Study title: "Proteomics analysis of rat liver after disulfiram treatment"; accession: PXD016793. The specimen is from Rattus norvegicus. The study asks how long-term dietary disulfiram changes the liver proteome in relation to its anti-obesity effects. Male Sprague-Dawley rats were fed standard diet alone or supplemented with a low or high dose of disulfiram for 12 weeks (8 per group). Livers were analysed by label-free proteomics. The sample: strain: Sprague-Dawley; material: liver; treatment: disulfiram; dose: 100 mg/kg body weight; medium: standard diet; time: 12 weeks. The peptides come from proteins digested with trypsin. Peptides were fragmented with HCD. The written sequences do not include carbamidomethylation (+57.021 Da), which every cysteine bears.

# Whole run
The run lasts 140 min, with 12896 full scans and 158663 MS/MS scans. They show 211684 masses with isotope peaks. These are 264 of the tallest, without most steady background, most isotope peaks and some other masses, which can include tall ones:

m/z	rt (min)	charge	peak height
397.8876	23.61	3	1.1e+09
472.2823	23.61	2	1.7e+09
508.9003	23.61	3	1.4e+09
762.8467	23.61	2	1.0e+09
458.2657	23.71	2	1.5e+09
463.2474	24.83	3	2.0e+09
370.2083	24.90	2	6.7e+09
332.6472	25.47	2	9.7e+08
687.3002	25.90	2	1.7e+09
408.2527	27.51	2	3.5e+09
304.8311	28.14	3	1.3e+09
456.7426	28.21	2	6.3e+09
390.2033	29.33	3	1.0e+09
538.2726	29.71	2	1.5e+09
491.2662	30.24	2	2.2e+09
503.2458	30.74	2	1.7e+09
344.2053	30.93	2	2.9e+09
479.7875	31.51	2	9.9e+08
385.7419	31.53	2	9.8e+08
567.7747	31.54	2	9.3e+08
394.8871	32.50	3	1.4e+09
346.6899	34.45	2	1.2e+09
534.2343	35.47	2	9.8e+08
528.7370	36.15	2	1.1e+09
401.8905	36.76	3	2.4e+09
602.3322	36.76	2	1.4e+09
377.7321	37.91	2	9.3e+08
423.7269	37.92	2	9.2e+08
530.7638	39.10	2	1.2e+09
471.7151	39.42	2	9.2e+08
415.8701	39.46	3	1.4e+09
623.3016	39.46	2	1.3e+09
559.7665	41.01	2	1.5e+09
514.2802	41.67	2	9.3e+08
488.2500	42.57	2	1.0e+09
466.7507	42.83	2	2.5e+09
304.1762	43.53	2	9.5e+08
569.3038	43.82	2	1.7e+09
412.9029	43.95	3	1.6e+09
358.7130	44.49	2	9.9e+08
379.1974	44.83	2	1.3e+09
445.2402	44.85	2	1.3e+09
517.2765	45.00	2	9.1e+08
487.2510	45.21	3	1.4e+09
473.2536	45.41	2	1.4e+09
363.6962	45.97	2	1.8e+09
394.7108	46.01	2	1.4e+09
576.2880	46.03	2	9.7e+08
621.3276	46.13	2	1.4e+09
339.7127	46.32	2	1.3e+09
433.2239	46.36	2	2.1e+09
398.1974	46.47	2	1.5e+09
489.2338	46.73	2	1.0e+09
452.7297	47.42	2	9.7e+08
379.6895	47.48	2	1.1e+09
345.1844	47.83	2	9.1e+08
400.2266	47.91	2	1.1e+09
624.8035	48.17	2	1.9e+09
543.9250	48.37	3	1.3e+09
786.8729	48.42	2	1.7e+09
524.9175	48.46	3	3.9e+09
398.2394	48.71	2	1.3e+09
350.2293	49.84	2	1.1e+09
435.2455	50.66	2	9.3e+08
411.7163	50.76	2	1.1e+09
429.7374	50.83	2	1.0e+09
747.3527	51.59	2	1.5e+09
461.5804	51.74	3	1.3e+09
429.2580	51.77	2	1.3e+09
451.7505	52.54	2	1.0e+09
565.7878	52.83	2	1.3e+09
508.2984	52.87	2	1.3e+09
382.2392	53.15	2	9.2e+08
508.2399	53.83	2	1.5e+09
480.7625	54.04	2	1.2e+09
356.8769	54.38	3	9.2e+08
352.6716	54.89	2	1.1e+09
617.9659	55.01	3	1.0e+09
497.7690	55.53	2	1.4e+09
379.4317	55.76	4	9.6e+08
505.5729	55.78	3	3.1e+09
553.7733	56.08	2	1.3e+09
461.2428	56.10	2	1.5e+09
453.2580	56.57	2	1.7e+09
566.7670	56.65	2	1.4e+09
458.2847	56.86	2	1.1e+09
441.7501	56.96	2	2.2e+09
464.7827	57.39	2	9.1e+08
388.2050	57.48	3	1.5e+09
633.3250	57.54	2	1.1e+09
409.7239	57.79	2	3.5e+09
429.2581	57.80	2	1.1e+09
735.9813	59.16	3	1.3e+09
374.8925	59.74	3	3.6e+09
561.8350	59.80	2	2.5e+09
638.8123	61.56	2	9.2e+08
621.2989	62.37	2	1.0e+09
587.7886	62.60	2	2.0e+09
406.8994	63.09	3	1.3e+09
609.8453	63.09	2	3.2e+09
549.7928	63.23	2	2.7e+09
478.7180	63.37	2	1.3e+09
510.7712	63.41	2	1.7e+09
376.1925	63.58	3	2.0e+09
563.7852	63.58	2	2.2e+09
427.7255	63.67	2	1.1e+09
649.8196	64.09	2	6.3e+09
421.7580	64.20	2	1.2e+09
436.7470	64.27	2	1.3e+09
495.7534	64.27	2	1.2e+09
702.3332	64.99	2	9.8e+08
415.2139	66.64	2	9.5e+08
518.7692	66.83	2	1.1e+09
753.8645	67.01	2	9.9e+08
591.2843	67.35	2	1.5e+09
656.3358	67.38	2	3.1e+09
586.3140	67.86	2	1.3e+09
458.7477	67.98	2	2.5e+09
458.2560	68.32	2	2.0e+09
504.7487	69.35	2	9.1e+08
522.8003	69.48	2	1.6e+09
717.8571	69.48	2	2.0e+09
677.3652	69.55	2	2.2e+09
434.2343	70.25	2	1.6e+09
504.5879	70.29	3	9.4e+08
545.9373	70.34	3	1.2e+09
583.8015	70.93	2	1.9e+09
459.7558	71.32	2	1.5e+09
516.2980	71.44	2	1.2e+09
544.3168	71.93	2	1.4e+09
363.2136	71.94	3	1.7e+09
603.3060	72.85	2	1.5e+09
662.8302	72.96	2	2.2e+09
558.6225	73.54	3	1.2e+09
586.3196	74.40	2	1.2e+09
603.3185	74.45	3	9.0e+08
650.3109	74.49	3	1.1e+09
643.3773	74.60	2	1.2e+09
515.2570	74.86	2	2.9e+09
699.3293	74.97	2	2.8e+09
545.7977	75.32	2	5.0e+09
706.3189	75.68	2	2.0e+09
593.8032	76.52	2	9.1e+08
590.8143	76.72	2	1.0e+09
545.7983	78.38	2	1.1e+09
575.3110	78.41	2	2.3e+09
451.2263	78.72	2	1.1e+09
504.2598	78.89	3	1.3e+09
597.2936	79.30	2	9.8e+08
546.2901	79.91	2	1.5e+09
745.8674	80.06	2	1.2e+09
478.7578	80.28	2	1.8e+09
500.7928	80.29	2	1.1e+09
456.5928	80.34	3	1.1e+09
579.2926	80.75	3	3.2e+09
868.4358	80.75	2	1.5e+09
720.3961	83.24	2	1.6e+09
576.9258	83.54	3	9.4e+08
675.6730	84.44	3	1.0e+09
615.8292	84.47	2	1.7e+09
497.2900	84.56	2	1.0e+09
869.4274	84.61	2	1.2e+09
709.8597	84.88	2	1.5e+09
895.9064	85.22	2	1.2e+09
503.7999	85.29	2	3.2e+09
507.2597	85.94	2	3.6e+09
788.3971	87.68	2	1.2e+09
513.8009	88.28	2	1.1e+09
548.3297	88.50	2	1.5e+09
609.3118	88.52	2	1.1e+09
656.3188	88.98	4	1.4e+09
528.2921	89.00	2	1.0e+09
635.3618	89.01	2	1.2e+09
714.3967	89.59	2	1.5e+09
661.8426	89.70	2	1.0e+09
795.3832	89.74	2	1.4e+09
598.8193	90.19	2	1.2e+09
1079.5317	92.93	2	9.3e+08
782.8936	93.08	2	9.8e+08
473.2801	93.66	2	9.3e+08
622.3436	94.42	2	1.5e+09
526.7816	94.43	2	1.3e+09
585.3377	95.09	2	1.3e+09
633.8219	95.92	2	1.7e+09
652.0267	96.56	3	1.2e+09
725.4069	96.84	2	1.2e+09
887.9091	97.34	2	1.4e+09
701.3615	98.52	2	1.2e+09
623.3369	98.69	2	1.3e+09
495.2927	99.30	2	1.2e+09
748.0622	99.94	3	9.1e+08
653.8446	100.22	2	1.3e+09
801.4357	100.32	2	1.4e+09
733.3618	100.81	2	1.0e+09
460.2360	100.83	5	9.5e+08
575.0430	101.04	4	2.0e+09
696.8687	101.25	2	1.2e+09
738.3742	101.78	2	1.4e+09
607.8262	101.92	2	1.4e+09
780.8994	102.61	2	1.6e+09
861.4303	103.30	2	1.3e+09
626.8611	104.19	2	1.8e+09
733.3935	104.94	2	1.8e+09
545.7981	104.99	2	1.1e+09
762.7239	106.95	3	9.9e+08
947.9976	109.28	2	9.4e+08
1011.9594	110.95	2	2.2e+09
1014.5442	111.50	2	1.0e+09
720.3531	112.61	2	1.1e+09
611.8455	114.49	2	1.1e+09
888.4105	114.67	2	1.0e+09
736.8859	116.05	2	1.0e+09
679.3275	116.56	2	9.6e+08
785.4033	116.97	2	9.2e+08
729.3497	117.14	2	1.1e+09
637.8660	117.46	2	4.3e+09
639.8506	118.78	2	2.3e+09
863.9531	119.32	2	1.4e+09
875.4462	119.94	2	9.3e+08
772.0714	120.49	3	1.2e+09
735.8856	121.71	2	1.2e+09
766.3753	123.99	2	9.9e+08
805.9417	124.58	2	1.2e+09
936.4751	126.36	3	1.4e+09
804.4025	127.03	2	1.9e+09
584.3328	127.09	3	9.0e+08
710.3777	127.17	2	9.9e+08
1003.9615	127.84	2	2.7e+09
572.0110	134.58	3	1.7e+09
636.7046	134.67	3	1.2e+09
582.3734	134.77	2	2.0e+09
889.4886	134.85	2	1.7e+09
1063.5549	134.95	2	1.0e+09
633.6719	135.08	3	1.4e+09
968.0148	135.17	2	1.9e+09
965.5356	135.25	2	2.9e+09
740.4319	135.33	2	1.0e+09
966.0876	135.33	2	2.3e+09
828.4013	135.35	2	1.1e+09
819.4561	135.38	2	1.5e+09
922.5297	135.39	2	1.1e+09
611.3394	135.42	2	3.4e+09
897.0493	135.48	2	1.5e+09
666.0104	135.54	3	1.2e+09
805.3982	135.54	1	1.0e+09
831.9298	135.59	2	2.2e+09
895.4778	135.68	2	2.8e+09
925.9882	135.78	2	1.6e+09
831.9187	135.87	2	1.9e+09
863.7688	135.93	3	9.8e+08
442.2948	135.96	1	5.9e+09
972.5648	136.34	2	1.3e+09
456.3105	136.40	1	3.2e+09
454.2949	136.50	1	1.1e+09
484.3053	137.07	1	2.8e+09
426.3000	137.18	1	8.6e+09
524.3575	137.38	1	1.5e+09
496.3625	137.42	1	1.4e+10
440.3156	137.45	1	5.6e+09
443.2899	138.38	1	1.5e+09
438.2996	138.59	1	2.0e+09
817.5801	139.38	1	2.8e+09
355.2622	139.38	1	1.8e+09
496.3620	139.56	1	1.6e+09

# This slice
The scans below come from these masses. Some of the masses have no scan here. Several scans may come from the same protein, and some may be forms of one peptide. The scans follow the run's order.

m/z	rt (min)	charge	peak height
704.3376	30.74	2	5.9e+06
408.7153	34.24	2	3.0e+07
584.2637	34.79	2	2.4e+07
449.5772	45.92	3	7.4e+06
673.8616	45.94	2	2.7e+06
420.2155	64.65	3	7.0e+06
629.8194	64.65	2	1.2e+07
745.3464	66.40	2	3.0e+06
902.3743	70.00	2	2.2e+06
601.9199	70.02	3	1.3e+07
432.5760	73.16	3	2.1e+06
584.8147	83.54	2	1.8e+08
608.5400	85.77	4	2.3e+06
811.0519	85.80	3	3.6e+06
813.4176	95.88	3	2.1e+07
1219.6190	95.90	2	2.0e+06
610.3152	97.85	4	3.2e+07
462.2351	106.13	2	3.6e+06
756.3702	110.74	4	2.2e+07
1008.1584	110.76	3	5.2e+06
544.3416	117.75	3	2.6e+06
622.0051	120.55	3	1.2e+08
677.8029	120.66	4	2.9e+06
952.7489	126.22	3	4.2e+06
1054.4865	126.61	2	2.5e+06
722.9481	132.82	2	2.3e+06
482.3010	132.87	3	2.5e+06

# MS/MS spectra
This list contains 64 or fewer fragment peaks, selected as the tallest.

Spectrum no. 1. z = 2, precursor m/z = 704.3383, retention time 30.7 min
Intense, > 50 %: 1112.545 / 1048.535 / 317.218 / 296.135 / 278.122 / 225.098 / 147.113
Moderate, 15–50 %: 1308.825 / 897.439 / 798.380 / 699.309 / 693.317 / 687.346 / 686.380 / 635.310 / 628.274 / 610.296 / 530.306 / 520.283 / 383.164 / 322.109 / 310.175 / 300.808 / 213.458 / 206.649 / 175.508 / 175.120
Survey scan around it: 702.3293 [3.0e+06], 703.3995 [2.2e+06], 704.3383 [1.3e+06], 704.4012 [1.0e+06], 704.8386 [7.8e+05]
Candidate sequences:
  SAHSQVVAGM(+15.99)NYK 99%
Peak identities: 147.113 = y1; 296.135 = b3; 1112.545 = y10; 278.122 = b3-H2O; 225.098 = HS internal; 1048.535 = y10-CH4SO; 383.164 = b4; 310.175 = y2; 635.310 = y6-CH4SO; 897.439 = y8; 699.309 = y6; 610.296 = b6; 798.380 = y7; 628.274 = y5

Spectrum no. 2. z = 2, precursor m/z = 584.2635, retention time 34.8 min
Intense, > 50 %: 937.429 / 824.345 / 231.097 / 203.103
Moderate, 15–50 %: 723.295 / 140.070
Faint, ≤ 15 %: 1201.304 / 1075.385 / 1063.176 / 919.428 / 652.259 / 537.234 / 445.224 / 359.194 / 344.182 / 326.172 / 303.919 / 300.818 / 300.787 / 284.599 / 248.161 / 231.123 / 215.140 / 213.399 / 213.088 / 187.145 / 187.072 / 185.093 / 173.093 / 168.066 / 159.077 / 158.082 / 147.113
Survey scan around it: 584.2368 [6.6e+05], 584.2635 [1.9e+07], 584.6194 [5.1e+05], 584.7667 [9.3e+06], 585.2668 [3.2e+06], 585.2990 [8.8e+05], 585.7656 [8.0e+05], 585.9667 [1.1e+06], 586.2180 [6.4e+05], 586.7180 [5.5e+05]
Candidate sequences:
  TELTADCETK 99%
Peak identities: 231.097 = b2; 203.103 = a2; 824.345 = y7; 937.429 = y8; 723.295 = y6; 652.259 = y5; 537.234 = y4; 248.161 = y2; 215.140 = LT internal; 344.182 = b3; 147.113 = y1; 159.077 = AD-CO internal; 359.194 = y3-H2O; 326.172 = b3-H2O; 213.088 = b2-H2O; 173.093 = TA internal; 187.145 = LT-CO internal; 187.072 = AD internal

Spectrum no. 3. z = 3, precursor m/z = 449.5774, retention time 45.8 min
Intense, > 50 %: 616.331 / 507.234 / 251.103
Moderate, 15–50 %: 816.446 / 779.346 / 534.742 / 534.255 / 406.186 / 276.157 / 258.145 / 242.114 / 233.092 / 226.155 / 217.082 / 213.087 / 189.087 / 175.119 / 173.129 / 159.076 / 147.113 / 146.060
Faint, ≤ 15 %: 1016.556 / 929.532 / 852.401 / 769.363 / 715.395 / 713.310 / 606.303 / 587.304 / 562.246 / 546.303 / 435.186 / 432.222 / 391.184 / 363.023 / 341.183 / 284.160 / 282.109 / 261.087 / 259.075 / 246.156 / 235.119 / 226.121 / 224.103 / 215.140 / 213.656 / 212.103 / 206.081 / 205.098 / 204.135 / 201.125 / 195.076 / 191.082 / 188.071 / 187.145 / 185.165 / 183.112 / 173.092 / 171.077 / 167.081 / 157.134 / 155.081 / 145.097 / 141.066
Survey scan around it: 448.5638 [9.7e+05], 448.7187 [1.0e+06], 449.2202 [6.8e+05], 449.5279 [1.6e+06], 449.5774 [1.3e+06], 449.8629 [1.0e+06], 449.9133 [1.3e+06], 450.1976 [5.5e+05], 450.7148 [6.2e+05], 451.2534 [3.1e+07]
Candidate sequences:
  ASATSLTVPKDEK 99%
Peak identities: 616.331 = y5; 816.446 = y7; 159.076 = b2; 147.113 = y1; 258.145 = y2-H2O; 276.157 = y2; 715.395 = y6; 141.066 = b2-H2O; 341.183 = PKD internal; 212.103 = b3-H2O; 1016.556 = y9; 929.532 = y8; 391.184 = y3

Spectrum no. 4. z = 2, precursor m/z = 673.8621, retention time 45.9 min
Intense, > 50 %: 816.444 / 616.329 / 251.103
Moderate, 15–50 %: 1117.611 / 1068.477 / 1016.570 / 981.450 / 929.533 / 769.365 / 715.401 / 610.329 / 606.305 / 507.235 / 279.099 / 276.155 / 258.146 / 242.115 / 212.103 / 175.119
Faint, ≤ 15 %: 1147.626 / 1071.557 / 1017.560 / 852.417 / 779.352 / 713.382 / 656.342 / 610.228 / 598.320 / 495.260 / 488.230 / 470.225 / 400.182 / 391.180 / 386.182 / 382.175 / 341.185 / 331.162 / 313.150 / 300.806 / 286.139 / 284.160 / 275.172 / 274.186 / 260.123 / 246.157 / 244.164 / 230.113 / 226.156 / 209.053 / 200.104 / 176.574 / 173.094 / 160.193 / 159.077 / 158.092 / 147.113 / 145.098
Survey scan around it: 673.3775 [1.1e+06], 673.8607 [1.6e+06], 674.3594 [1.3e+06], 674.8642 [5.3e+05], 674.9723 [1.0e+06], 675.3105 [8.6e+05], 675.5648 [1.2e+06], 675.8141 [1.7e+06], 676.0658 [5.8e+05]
The same neutral mass as scan 3, in a different charge state and at about the same time. The peaks in common include scan 3's y1, y2, y3, y5, y6, y7, y8 and y9.
Candidate sequences:
  ASATSLTVPKDEK 99%
Peak identities: 616.329 = y5; 816.444 = y7; 1016.570 = y9; 276.155 = y2; 212.103 = b3-H2O; 929.533 = y8; 1117.611 = y10; 258.146 = y2-H2O; 242.115 = SAT-H2O internal; 715.401 = y6; 147.113 = y1; 159.077 = b2; 1071.557 = b11; 331.162 = b4; 226.156 = PK internal; 598.320 = y5-H2O; 341.185 = PKD internal; 400.182 = b5-H2O; 470.225 = PKDE internal; 145.098 = AT-CO internal; 713.382 = b8-H2O; 260.123 = SAT internal; 230.113 = b3; 391.180 = y3; 173.094 = AT internal; 313.150 = b4-H2O

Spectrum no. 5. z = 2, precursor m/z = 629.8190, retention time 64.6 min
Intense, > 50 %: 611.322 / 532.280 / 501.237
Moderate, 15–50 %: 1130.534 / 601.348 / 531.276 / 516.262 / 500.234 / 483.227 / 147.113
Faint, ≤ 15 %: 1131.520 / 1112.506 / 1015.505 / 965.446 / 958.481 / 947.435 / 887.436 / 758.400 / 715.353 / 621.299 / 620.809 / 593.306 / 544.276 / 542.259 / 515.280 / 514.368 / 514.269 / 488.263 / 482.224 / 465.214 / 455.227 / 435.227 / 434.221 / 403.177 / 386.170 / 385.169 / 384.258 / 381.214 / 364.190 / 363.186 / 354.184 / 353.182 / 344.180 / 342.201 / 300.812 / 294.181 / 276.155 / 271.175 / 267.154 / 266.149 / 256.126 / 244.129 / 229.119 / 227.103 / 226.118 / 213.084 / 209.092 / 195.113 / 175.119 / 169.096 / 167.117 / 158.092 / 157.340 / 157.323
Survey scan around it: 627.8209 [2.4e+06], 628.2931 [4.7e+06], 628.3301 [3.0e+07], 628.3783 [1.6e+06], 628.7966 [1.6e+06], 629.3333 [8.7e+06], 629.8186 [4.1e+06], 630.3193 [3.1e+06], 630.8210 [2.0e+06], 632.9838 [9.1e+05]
Candidate sequences:
  KDGAETLYSFK 99%
Peak identities: 501.237 = b5; 483.227 = b9^2; 1130.534 = y10; 147.113 = y1; 1015.505 = y9; 381.214 = y3; 364.190 = y3-NH3; 435.227 = y7-H2O^2; 294.181 = y2; 544.276 = y4; 344.180 = ETL internal; 715.353 = b7; 226.118 = b2-H2O; 758.400 = y6; 244.129 = b2; 621.299 = p-NH3^2; 887.436 = y7; 965.446 = b9; 958.481 = y8; 947.435 = b9-H2O; 227.103 = b2-NH3; 620.809 = p-H2O^2; 1112.506 = b10

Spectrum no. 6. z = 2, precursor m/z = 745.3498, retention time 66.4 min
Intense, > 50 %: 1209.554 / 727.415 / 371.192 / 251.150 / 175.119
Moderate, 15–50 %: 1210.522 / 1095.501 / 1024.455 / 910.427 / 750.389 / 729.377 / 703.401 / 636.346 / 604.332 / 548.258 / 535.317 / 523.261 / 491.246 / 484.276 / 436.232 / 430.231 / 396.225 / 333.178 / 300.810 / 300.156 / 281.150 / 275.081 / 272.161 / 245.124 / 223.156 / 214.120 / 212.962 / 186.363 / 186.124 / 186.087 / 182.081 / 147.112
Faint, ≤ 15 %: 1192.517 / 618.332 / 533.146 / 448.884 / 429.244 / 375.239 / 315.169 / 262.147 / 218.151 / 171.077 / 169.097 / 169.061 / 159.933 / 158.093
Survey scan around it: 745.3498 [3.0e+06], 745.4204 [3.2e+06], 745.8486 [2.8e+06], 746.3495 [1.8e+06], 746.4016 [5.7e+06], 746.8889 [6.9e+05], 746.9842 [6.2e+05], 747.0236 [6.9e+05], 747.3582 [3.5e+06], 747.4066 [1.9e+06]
Candidate sequences:
  HLGQSLNCNANVY 99%
Peak identities: 251.150 = b2; 1209.554 = b11; 750.389 = b7; 223.156 = a2; 636.346 = b6; 1095.501 = b10; 1024.455 = b9; 182.081 = y1; 910.427 = b8; 436.232 = b4; 281.150 = y2; 548.258 = b10^2; 523.261 = b5; 618.332 = b6-H2O; 1192.517 = b11-NH3; 315.169 = SLN internal

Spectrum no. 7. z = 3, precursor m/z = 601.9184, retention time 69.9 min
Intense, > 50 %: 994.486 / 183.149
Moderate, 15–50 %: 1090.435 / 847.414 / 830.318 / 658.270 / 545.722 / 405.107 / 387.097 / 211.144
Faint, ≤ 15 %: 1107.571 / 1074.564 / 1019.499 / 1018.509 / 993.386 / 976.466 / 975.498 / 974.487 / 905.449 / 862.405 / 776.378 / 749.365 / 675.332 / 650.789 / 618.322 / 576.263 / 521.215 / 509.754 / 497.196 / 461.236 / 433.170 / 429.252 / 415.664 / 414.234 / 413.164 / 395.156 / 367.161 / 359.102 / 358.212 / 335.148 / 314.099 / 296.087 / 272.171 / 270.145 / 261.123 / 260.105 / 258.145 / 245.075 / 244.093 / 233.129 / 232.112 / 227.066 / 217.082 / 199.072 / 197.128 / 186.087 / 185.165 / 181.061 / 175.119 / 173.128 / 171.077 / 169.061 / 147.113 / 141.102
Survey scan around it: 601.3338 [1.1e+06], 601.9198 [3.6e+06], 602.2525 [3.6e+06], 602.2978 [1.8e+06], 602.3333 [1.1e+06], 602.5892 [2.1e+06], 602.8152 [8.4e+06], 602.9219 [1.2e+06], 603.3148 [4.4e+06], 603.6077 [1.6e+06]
Candidate sequences:
  EDCVPLPYGDHGECR 99%
Peak identities: 545.722 = y9^2; 1090.435 = y9; 387.097 = b3-H2O; 658.270 = y5; 405.107 = b3; 830.318 = y7; 227.066 = b2-H2O; 335.148 = y2; 175.119 = y1; 993.386 = y8; 521.215 = y4; 497.196 = y8^2; 433.170 = PYGD internal; 650.789 = y11^2; 415.664 = y7^2; 245.075 = b2; 217.082 = a2

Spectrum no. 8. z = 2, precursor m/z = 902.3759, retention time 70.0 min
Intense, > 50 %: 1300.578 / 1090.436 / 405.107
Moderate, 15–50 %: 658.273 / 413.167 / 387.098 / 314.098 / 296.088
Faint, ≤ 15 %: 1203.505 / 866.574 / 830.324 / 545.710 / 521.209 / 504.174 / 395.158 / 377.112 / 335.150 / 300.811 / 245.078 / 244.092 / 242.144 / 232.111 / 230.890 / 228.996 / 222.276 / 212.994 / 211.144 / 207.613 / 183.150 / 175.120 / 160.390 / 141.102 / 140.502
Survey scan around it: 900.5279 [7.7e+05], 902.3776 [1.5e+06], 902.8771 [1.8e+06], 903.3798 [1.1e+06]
The same neutral mass as scan 7, in a different charge state and at about the same time. Recurring here: that scan's b2, b3, y1, y2, y4, y5, y7 and y9.
Candidate sequences:
  EDCVPLPYGDHGECR 99%
Peak identities: 1300.578 = y11; 1090.436 = y9; 405.107 = b3; 387.098 = b3-H2O; 658.273 = y5; 183.150 = PL-CO internal; 1203.505 = y10; 830.324 = y7; 504.174 = b4; 175.120 = y1; 521.209 = y4; 335.150 = y2; 377.112 = a3; 245.078 = b2; 211.144 = PL internal

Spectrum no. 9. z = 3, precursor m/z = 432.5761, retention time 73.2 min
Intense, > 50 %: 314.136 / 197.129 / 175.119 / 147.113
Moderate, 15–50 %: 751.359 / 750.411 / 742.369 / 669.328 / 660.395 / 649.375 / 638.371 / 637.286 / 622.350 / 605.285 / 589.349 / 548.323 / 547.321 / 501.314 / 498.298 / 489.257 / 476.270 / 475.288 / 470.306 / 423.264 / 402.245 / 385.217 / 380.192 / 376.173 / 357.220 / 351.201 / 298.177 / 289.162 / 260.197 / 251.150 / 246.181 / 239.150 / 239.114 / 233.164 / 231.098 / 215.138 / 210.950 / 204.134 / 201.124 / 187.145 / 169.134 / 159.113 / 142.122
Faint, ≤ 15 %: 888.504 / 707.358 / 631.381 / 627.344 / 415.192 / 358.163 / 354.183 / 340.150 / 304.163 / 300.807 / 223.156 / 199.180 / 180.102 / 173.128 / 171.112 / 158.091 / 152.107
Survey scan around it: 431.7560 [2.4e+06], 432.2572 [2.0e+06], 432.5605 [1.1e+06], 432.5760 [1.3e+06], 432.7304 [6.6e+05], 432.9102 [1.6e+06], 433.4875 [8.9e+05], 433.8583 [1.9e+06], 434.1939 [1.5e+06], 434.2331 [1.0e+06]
Candidate sequences:
  HTHLFALTEVK 99%
Peak identities: 147.113 = y1; 246.181 = y2; 376.173 = b3; 489.257 = b4; 660.395 = y6; 476.270 = y4; 589.349 = y5; 239.114 = b2; 354.183 = b6^2; 358.163 = b3-H2O; 707.358 = b6
Looks chimeric with: VRELEDMYLK (3+), giving 260.197 = y2; 385.217 = b3; 627.344 = b5; 669.328 = y5; 742.369 = b6

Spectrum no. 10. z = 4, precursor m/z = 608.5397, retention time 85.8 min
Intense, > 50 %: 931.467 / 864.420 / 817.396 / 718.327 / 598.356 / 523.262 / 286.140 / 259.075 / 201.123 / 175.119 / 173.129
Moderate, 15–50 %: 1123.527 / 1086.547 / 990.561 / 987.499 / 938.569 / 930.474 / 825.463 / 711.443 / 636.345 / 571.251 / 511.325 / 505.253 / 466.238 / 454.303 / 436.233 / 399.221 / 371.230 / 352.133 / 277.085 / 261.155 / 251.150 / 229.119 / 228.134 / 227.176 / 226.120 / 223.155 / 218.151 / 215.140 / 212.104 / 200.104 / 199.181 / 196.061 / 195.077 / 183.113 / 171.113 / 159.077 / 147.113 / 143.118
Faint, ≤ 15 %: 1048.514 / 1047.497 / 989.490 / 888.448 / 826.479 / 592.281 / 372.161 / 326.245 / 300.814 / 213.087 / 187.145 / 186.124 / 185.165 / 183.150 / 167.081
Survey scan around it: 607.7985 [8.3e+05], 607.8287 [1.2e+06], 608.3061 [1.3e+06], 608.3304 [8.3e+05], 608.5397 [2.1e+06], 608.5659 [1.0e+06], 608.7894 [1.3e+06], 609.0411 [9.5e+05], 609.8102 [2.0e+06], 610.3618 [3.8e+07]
Against scan 6, this peptide measures about 941.44 Da heavier. Recurring here: scan 6's b2, b4, b5 and b6. Moved by the same mass: scan 6's y1 to 1123.527 (y8 here).
Candidate sequences:
  HLGQSLNCNANVYMRPWENK 90%
Peak identities: 523.262 = b5; 147.113 = y1; 505.253 = b5-H2O; 251.150 = b2; 261.155 = y2; 436.233 = b4; 1123.527 = y8; 636.345 = b6; 223.155 = a2
Looks chimeric with: EM(+15.99)LNISGPPLK (2+), giving 277.085 = b2; 454.303 = y4; 511.325 = y5; 598.356 = y6; 711.443 = y7; 938.569 = y9

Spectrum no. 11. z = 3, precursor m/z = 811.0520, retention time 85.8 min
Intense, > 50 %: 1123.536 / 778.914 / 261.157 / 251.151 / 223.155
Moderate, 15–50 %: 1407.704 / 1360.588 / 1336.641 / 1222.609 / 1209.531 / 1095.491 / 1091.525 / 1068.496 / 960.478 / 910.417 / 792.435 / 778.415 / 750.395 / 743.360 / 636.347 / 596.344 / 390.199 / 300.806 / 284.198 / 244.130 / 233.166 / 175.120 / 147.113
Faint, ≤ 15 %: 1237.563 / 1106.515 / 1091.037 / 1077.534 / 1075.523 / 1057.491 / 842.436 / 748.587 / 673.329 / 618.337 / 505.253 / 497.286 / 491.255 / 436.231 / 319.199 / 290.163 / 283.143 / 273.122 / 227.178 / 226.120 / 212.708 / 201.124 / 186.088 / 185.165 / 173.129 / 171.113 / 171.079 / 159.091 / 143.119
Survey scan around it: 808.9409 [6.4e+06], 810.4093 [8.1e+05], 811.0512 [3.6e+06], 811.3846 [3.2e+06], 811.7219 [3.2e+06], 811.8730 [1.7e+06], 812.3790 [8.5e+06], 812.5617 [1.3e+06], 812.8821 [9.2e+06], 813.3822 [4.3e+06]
Same neutral mass as scan 10, in a different charge state and at about the same time. Recurring here: that scan's b2, b4, b6, y1, y2 and y8.
Candidate sequences:
  HLGQSLNCNANVYMRPWENK 99%
Peak identities: 251.151 = b2; 223.155 = a2; 1123.536 = y8; 261.157 = y2; 1336.641 = y10; 147.113 = y1; 1222.609 = y9; 750.395 = b7; 1209.531 = b11; 636.347 = b6; 960.478 = y7; 244.130 = y2-NH3; 1095.491 = b10; 910.417 = b8; 1407.704 = y11; 390.199 = y3; 436.231 = b4; 1106.515 = y8-NH3; 618.337 = b6-H2O; 290.163 = b3-H2O; 171.113 = LG internal; 159.091 = imm(W); 273.122 = GQS internal; 201.124 = SL internal; 673.329 = y5; 186.088 = GQ internal; 173.129 = SL-CO internal; 505.253 = b5-H2O; 143.119 = LG-CO internal

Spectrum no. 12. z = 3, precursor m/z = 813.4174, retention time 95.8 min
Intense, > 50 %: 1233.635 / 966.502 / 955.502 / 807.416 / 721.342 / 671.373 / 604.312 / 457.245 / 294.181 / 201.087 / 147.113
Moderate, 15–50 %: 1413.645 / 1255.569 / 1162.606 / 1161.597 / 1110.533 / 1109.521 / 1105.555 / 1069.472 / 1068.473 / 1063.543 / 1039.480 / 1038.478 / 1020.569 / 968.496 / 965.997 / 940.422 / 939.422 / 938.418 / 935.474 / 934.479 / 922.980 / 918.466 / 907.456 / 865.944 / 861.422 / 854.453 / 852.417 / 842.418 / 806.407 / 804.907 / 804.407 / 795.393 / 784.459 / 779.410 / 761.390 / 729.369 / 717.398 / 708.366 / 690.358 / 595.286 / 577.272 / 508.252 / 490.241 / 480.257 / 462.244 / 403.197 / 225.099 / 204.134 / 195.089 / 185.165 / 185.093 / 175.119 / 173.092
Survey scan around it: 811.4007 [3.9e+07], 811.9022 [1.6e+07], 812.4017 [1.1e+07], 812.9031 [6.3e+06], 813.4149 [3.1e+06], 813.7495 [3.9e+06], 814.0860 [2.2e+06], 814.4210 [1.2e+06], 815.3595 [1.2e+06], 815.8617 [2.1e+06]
Candidate sequences:
  EALGHSIAQLNAQHNHIFYFK 50%
  EALGHSIAQLNAQHNHLFYFK 50%
Peak identities for the leading candidate: 294.181 = y2; 147.113 = y1; 201.087 = b2; 807.416 = p-H2O^3; 604.312 = y4; 457.245 = y3; 1233.635 = y9; 966.502 = y16^2 iso1; 1105.555 = y8; 508.252 = b5; 690.358 = b7-H2O; 968.496 = y7; 907.456 = b9; 965.997 = y16^2; 173.092 = a2; 480.257 = a5; 861.422 = b16^2; 595.286 = b6; 779.410 = b8; 865.944 = y14^2; 195.089 = GH internal; 708.366 = b7; 577.272 = b6-H2O; 854.453 = y6; 761.390 = b8-H2O; 225.099 = HS internal; 490.241 = b5-H2O; 852.417 = b16-H2O^2; 717.398 = y5

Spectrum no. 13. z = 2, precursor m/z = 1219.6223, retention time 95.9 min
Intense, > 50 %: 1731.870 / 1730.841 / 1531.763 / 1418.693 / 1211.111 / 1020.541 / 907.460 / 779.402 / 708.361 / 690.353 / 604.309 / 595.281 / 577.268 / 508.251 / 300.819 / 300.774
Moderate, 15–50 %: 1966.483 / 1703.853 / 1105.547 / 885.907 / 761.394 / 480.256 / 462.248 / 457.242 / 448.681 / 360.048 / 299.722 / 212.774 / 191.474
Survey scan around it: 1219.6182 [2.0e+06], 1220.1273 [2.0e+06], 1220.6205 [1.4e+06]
Candidate sequences:
  EALGHSIAQLNAQHNHIFYFK 45%
  EALGHSIAQLNAQHNHLFYFK 45%
Peak identities for the leading candidate: 604.309 = y4; 690.353 = b7-H2O; 577.268 = b6-H2O; 779.402 = b8; 595.281 = b6; 1531.763 = y12; 508.251 = b5; 1418.693 = y11; 1211.111 = p-NH3^2; 1020.541 = b10; 708.361 = b7; 907.460 = b9; 1105.547 = y8; 457.242 = y3; 480.256 = a5; 761.394 = b8-H2O

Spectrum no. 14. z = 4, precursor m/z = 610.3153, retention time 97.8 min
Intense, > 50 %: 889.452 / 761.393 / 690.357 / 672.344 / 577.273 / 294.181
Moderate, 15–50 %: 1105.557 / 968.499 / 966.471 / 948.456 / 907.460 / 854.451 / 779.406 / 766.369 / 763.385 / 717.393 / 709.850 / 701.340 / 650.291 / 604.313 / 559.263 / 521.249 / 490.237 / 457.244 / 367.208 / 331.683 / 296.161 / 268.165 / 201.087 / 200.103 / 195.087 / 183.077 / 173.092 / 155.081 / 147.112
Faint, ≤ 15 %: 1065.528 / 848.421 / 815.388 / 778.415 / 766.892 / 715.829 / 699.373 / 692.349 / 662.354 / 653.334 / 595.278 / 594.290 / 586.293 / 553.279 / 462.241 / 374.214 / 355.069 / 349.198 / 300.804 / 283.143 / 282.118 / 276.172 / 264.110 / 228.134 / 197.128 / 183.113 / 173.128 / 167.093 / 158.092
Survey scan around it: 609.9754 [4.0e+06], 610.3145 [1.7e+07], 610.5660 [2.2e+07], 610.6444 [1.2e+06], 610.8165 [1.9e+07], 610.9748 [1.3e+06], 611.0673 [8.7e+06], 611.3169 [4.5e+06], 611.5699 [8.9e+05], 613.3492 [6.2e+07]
Candidate sequences:
  EALGHSIAQLNAQHNHIFYFK 50%
  EALGHSIAQLNAQHNHLFYFK 50%
Peak identities for the leading candidate: 761.393 = b8-H2O; 690.357 = b7-H2O; 294.181 = y2; 577.273 = b6-H2O; 889.452 = b9-H2O; 457.244 = y3; 173.092 = a2; 604.313 = y4; 147.112 = y1; 490.237 = b5-H2O; 709.850 = y11^2; 195.087 = GH internal; 200.103 = AQ internal; 183.077 = b2-H2O; 968.499 = y7; 907.460 = b9; 1105.557 = y8; 779.406 = b8; 201.087 = b2; 701.340 = y11-NH3^2; 717.393 = y5; 854.451 = y6; 296.161 = b3-H2O; 595.278 = b6; 167.093 = GH-CO internal; 282.118 = GHS internal; 228.134 = LN internal; 553.279 = y8^2; 264.110 = GHS-H2O internal; 276.172 = y2-H2O
Looks chimeric with: LDTHPAMVTVLEM(+15.99)GAAR (3+), giving 374.214 = y4; 521.249 = y5; 650.291 = y6; 966.471 = b9

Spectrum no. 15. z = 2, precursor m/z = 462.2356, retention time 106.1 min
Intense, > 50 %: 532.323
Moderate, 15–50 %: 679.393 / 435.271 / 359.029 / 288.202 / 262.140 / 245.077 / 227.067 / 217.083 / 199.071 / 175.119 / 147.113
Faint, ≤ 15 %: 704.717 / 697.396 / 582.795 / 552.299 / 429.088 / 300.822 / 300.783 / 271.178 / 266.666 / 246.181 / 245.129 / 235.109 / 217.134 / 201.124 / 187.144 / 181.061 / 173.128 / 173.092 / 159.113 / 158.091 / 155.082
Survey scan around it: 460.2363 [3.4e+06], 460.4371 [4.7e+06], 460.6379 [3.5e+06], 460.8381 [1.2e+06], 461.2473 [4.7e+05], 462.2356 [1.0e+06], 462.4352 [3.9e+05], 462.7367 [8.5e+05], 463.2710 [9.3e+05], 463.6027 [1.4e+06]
Candidate sequences:
  EDFPFLR 98%
Peak identities: 532.323 = y4; 175.119 = y1; 435.271 = y3; 245.077 = b2; 227.067 = b2-H2O; 288.202 = y2; 679.393 = y5; 217.083 = a2; 245.129 = FP internal; 217.134 = FP-CO internal; 266.666 = y4^2; 158.091 = y1-NH3; 271.178 = y2-NH3

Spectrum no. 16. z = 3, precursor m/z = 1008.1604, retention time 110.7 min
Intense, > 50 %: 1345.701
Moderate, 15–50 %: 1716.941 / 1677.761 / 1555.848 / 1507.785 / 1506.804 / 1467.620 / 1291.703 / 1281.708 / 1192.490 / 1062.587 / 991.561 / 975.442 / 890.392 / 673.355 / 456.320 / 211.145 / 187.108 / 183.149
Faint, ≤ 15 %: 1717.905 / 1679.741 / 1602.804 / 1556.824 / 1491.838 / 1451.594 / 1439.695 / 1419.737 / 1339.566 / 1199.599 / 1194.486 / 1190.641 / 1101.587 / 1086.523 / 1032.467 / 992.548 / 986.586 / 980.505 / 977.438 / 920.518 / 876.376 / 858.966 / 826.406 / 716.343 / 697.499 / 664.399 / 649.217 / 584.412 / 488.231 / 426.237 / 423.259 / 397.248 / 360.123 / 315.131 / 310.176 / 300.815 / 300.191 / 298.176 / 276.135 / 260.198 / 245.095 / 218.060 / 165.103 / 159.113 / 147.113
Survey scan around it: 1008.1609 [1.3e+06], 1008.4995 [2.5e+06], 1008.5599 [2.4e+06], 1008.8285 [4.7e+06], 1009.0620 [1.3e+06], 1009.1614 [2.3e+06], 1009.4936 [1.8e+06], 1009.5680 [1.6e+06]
Candidate sequences:
  KTEEDLCVGCFQPIPM(+15.99)DSSDLKPVLK 99%
Peak identities: 1345.701 = y12; 183.149 = PI-CO internal; 1281.708 = y12-CH4SO; 1467.620 = b12; 975.442 = b8; 456.320 = y4; 673.355 = y12^2; 1192.490 = b10; 1677.761 = b14; 1555.848 = y14; 211.145 = PI internal; 276.135 = FQ internal; 1339.566 = b11; 1032.467 = b9; 716.343 = b6; 876.376 = b7; 1491.838 = y14-CH4SO; 697.499 = y6; 147.113 = y1; 218.060 = GC internal; 584.412 = y5; 245.095 = PM(+15.99) internal; 649.217 = PM(+15.99)DSSD internal; 986.586 = y9; 260.198 = y2; 488.231 = b4; 360.123 = PM(+15.99)D internal
Looks chimeric with: SVLPISQTQAAQQGALLYK (2+), giving 187.108 = b2; 300.191 = b3; 310.176 = y2; 423.259 = y3; 664.399 = y6; 920.518 = y8; 991.561 = y9; 1062.587 = y10; 1291.703 = y12

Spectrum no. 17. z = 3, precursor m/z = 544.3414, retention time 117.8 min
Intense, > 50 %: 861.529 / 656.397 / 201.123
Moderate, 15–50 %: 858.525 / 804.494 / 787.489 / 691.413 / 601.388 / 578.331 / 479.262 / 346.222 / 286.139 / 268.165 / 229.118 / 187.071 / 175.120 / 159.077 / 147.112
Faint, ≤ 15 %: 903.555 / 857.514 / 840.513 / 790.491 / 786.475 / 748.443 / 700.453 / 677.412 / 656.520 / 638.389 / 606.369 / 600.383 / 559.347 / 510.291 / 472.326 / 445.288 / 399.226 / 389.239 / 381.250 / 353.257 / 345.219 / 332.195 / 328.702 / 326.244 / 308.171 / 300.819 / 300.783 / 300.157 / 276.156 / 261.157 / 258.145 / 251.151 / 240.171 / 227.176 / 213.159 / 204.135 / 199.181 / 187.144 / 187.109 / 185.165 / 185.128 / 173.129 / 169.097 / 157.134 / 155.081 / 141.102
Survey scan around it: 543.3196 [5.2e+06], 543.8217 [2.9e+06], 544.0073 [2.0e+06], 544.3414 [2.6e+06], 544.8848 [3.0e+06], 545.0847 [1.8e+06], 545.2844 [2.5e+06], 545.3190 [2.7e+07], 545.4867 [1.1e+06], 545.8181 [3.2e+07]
Candidate sequences:
  GKGHLLLAAIPGLLEK selected as M+1 99%
Peak identities: 656.397 = y6; 861.529 = b9; 268.165 = IPG internal; 147.112 = y1; 258.145 = y2-H2O; 510.291 = PGLLE internal; 606.369 = b6; 559.347 = y5; 790.491 = b8; 381.250 = IPGL internal; 389.239 = y3; 169.097 = b2-NH3; 840.513 = y8; 308.171 = GHL internal; 276.156 = y2; 638.389 = y6-H2O; 328.702 = y6^2

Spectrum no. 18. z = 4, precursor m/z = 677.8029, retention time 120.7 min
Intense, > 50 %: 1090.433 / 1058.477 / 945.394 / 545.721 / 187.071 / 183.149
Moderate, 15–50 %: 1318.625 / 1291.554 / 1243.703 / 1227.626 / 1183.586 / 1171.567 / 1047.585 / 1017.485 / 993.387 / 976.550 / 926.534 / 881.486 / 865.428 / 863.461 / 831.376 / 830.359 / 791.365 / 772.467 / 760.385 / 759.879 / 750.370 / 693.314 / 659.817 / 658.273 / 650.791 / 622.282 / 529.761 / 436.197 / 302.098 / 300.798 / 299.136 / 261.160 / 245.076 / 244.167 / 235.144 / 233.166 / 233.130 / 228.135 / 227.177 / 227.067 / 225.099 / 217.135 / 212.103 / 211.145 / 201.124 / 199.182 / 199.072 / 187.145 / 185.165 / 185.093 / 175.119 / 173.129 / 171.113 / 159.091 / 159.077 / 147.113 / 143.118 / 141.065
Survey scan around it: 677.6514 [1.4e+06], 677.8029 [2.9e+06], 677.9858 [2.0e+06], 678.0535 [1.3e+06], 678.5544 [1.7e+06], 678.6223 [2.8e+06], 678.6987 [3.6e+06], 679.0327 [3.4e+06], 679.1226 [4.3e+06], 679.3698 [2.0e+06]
Against scan 8, the neutral mass is about 904.45 Da heavier. Shared peaks include scan 8's b2, y1, y5 and y9.
Candidate sequences:
  EDFPFLREDCVPLPYGDHGECR 90%
Peak identities: 1090.433 = y9; 545.721 = y9^2; 245.076 = b2; 175.119 = y1; 658.273 = y5; 227.067 = b2-H2O; 650.791 = y11^2; 993.387 = y8; 1291.554 = b10-H2O
Looks chimeric with: ADDPNSIFLIDHAWTCR (3+), giving 187.071 = b2; 302.098 = b3; 436.197 = y3; 693.314 = y5; 945.394 = y7; 1058.477 = y8; 1171.567 = y9

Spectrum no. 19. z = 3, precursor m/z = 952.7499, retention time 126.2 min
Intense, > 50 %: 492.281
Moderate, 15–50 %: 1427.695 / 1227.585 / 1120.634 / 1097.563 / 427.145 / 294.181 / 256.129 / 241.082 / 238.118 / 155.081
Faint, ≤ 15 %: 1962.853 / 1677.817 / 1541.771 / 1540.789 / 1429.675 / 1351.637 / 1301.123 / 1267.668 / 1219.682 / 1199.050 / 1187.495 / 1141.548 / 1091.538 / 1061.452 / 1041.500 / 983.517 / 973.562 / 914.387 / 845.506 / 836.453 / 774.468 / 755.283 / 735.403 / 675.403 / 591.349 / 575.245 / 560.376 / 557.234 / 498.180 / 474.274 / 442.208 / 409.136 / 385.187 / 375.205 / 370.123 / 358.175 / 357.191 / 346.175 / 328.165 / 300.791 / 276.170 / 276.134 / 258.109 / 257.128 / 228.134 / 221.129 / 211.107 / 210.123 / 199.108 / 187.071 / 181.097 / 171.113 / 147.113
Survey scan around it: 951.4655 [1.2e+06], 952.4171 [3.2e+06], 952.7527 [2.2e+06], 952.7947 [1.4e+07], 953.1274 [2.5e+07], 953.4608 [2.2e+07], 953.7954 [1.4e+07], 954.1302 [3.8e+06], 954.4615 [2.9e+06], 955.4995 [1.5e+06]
Candidate sequences:
  QEEGAQEMDCNDETVFQAVDTALKK 90%
Peak identities: 427.145 = b4-NH3; 1120.634 = y10; 241.082 = b2-NH3; 845.506 = y8; 498.180 = b5-NH3; 675.403 = y6; 774.468 = y7; 147.113 = y1; 973.562 = y9; 560.376 = y5; 370.123 = b3-NH3; 755.283 = b7-NH3; 258.109 = b2

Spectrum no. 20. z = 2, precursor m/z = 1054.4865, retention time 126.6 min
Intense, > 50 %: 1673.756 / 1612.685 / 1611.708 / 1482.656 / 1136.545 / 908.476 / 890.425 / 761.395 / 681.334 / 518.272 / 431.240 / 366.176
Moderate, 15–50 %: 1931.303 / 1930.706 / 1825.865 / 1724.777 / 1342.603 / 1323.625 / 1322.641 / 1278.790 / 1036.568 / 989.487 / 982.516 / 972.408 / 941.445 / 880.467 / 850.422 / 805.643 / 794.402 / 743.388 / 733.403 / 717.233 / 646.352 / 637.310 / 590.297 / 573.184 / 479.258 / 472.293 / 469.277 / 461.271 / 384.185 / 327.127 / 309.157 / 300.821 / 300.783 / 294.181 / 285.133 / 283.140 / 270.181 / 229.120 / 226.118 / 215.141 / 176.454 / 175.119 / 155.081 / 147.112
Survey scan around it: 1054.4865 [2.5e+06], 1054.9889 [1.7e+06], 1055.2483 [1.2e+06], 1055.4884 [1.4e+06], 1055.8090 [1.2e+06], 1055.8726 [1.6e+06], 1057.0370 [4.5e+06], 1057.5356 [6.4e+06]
Candidate sequences:
  GPQTIECWFVEDAGGGGLSK 99%
Peak identities: 1611.708 = y15; 1136.545 = y12; 1482.656 = y14; 890.425 = y10; 366.176 = b4-H2O; 989.487 = y11; 646.352 = y8; 384.185 = b4; 283.140 = b3; 1322.641 = y13; 1825.865 = y17; 479.258 = b5-H2O; 1724.777 = y16; 972.408 = b8; 147.112 = y1; 155.081 = b2; 461.271 = y5

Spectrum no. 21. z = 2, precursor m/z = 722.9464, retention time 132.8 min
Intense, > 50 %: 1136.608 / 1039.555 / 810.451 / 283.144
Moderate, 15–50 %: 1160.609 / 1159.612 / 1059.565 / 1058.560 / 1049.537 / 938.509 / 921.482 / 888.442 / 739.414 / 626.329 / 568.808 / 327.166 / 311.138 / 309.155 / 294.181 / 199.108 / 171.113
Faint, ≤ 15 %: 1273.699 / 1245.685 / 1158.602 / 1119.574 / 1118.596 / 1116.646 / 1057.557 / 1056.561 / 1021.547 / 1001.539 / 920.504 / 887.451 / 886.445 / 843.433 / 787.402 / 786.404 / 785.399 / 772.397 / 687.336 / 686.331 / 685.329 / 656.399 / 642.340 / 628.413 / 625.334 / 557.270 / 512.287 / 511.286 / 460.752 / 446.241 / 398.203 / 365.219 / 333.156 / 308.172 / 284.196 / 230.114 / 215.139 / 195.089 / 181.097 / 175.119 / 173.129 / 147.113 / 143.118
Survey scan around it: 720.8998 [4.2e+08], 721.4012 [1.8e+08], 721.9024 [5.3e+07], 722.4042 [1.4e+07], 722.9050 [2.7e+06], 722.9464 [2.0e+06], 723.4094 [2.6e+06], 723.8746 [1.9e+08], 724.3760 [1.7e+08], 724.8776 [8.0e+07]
Candidate sequences:
  GHLLLAAIPGLLEK 80%
  HGLLLAAIPGLLEK 5%
Peak identities for the leading candidate: 147.113 = y1; 195.089 = b2; 308.172 = b3; 656.399 = y6

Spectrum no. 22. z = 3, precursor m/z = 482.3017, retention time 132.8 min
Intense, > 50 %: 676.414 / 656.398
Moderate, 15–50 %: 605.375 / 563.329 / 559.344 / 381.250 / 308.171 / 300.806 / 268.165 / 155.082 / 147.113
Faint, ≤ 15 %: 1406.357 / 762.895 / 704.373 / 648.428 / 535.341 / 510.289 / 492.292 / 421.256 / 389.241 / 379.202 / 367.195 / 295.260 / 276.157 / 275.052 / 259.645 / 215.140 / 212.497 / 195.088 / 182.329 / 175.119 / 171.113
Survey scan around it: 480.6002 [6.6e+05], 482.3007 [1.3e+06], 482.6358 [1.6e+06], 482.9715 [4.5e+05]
Candidate sequences:
  GHLLLAAIPGLLEK 98%
Peak identities: 656.398 = y6; 676.414 = b7; 268.165 = IPG internal; 155.082 = PG internal; 605.375 = b6; 308.171 = b3; 147.113 = y1; 559.344 = y5; 381.250 = IPGL internal; 195.088 = b2; 389.241 = y3; 421.256 = b4; 510.289 = PGLLE internal; 276.157 = y2; 171.113 = GL internal

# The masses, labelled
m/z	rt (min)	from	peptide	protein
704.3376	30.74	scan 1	SAHSQVVAGM(+15.99)NYK	T-kininogen 2 (P08932) (or a close relative)
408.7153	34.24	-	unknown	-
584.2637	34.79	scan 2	TELTADCETK	T-kininogen 2 (P08932) (or a close relative)
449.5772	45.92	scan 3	ASATSLTVPKDEK	Tapbp
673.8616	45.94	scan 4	ASATSLTVPKDEK	Tapbp
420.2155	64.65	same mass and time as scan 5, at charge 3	KDGAETLYSFK	T-kininogen 2 (P08932) (or a close relative)
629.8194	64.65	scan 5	KDGAETLYSFK	T-kininogen 2 (P08932) (or a close relative)
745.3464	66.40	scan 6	HLGQSLNCNANVY	T-kininogen 2 (P08932) (or a close relative)
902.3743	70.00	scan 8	EDCVPLPYGDHGECR	T-kininogen 2 (P08932)
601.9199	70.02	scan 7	EDCVPLPYGDHGECR	T-kininogen 2 (P08932)
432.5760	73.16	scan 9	HTHLFALTEVK	T-kininogen 2 (P08932)
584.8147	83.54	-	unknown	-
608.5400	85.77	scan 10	HLGQSLNCNANVYMRPWENK	T-kininogen 2 (P08932) (or a close relative)
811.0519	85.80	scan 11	HLGQSLNCNANVYMRPWENK	T-kininogen 2 (P08932) (or a close relative)
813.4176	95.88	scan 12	EALGHSIAQLNAQHNHIFYFK (I or L uncertain)	T-kininogen 2 (P08932) (or a close relative)
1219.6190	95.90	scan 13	EALGHSIAQLNAQHNHIFYFK (I or L uncertain)	T-kininogen 2 (P08932) (or a close relative)
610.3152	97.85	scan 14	EALGHSIAQLNAQHNHIFYFK (I or L uncertain)	T-kininogen 2 (P08932) (or a close relative)
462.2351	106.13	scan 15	EDFPFLR	T-kininogen 2 (P08932)
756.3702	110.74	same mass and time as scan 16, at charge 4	KTEEDLCVGCFQPIPM(+15.99)DSSDLKPVLK	T-kininogen 2 (P08932) (or a close relative)
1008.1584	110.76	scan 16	KTEEDLCVGCFQPIPM(+15.99)DSSDLKPVLK	T-kininogen 2 (P08932) (or a close relative)
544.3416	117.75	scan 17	GKGHLLLAAIPGLLEK selected as M+1	Tapbp
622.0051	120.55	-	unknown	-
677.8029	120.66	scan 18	EDFPFLREDCVPLPYGDHGECR	T-kininogen 2 (P08932)
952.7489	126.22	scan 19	QEEGAQEMDCNDETVFQAVDTALKK	T-kininogen 2 (P08932)
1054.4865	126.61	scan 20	GPQTIECWFVEDAGGGGLSK	Tapbp
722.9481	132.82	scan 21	GHLLLAAIPGLLEK (uncertain)	Tapbp, if the peptide is right
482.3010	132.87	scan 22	GHLLLAAIPGLLEK	Tapbp

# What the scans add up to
- Scans 1, 2, 5, 6, 7, 8, 9, 10, 11, 12, 13, 14, 15, 16, 18 and 19: 12 peptides of T-kininogen 2 (P08932). These scans cover residues 19-43, 65-75, 135-160, 172-195, 208-229, 279-299 and 333-362 of its 430 residues. 7 of the peptides could also come from a close relative.
- Scans 3, 4, 17, 20 and 22: 4 peptides of TAP binding protein (Tapbp, A0ABK0LGP5). These scans cover residues 73-92, 264-279 and 500-512 of its 515 residues. Scan 21 may belong here too.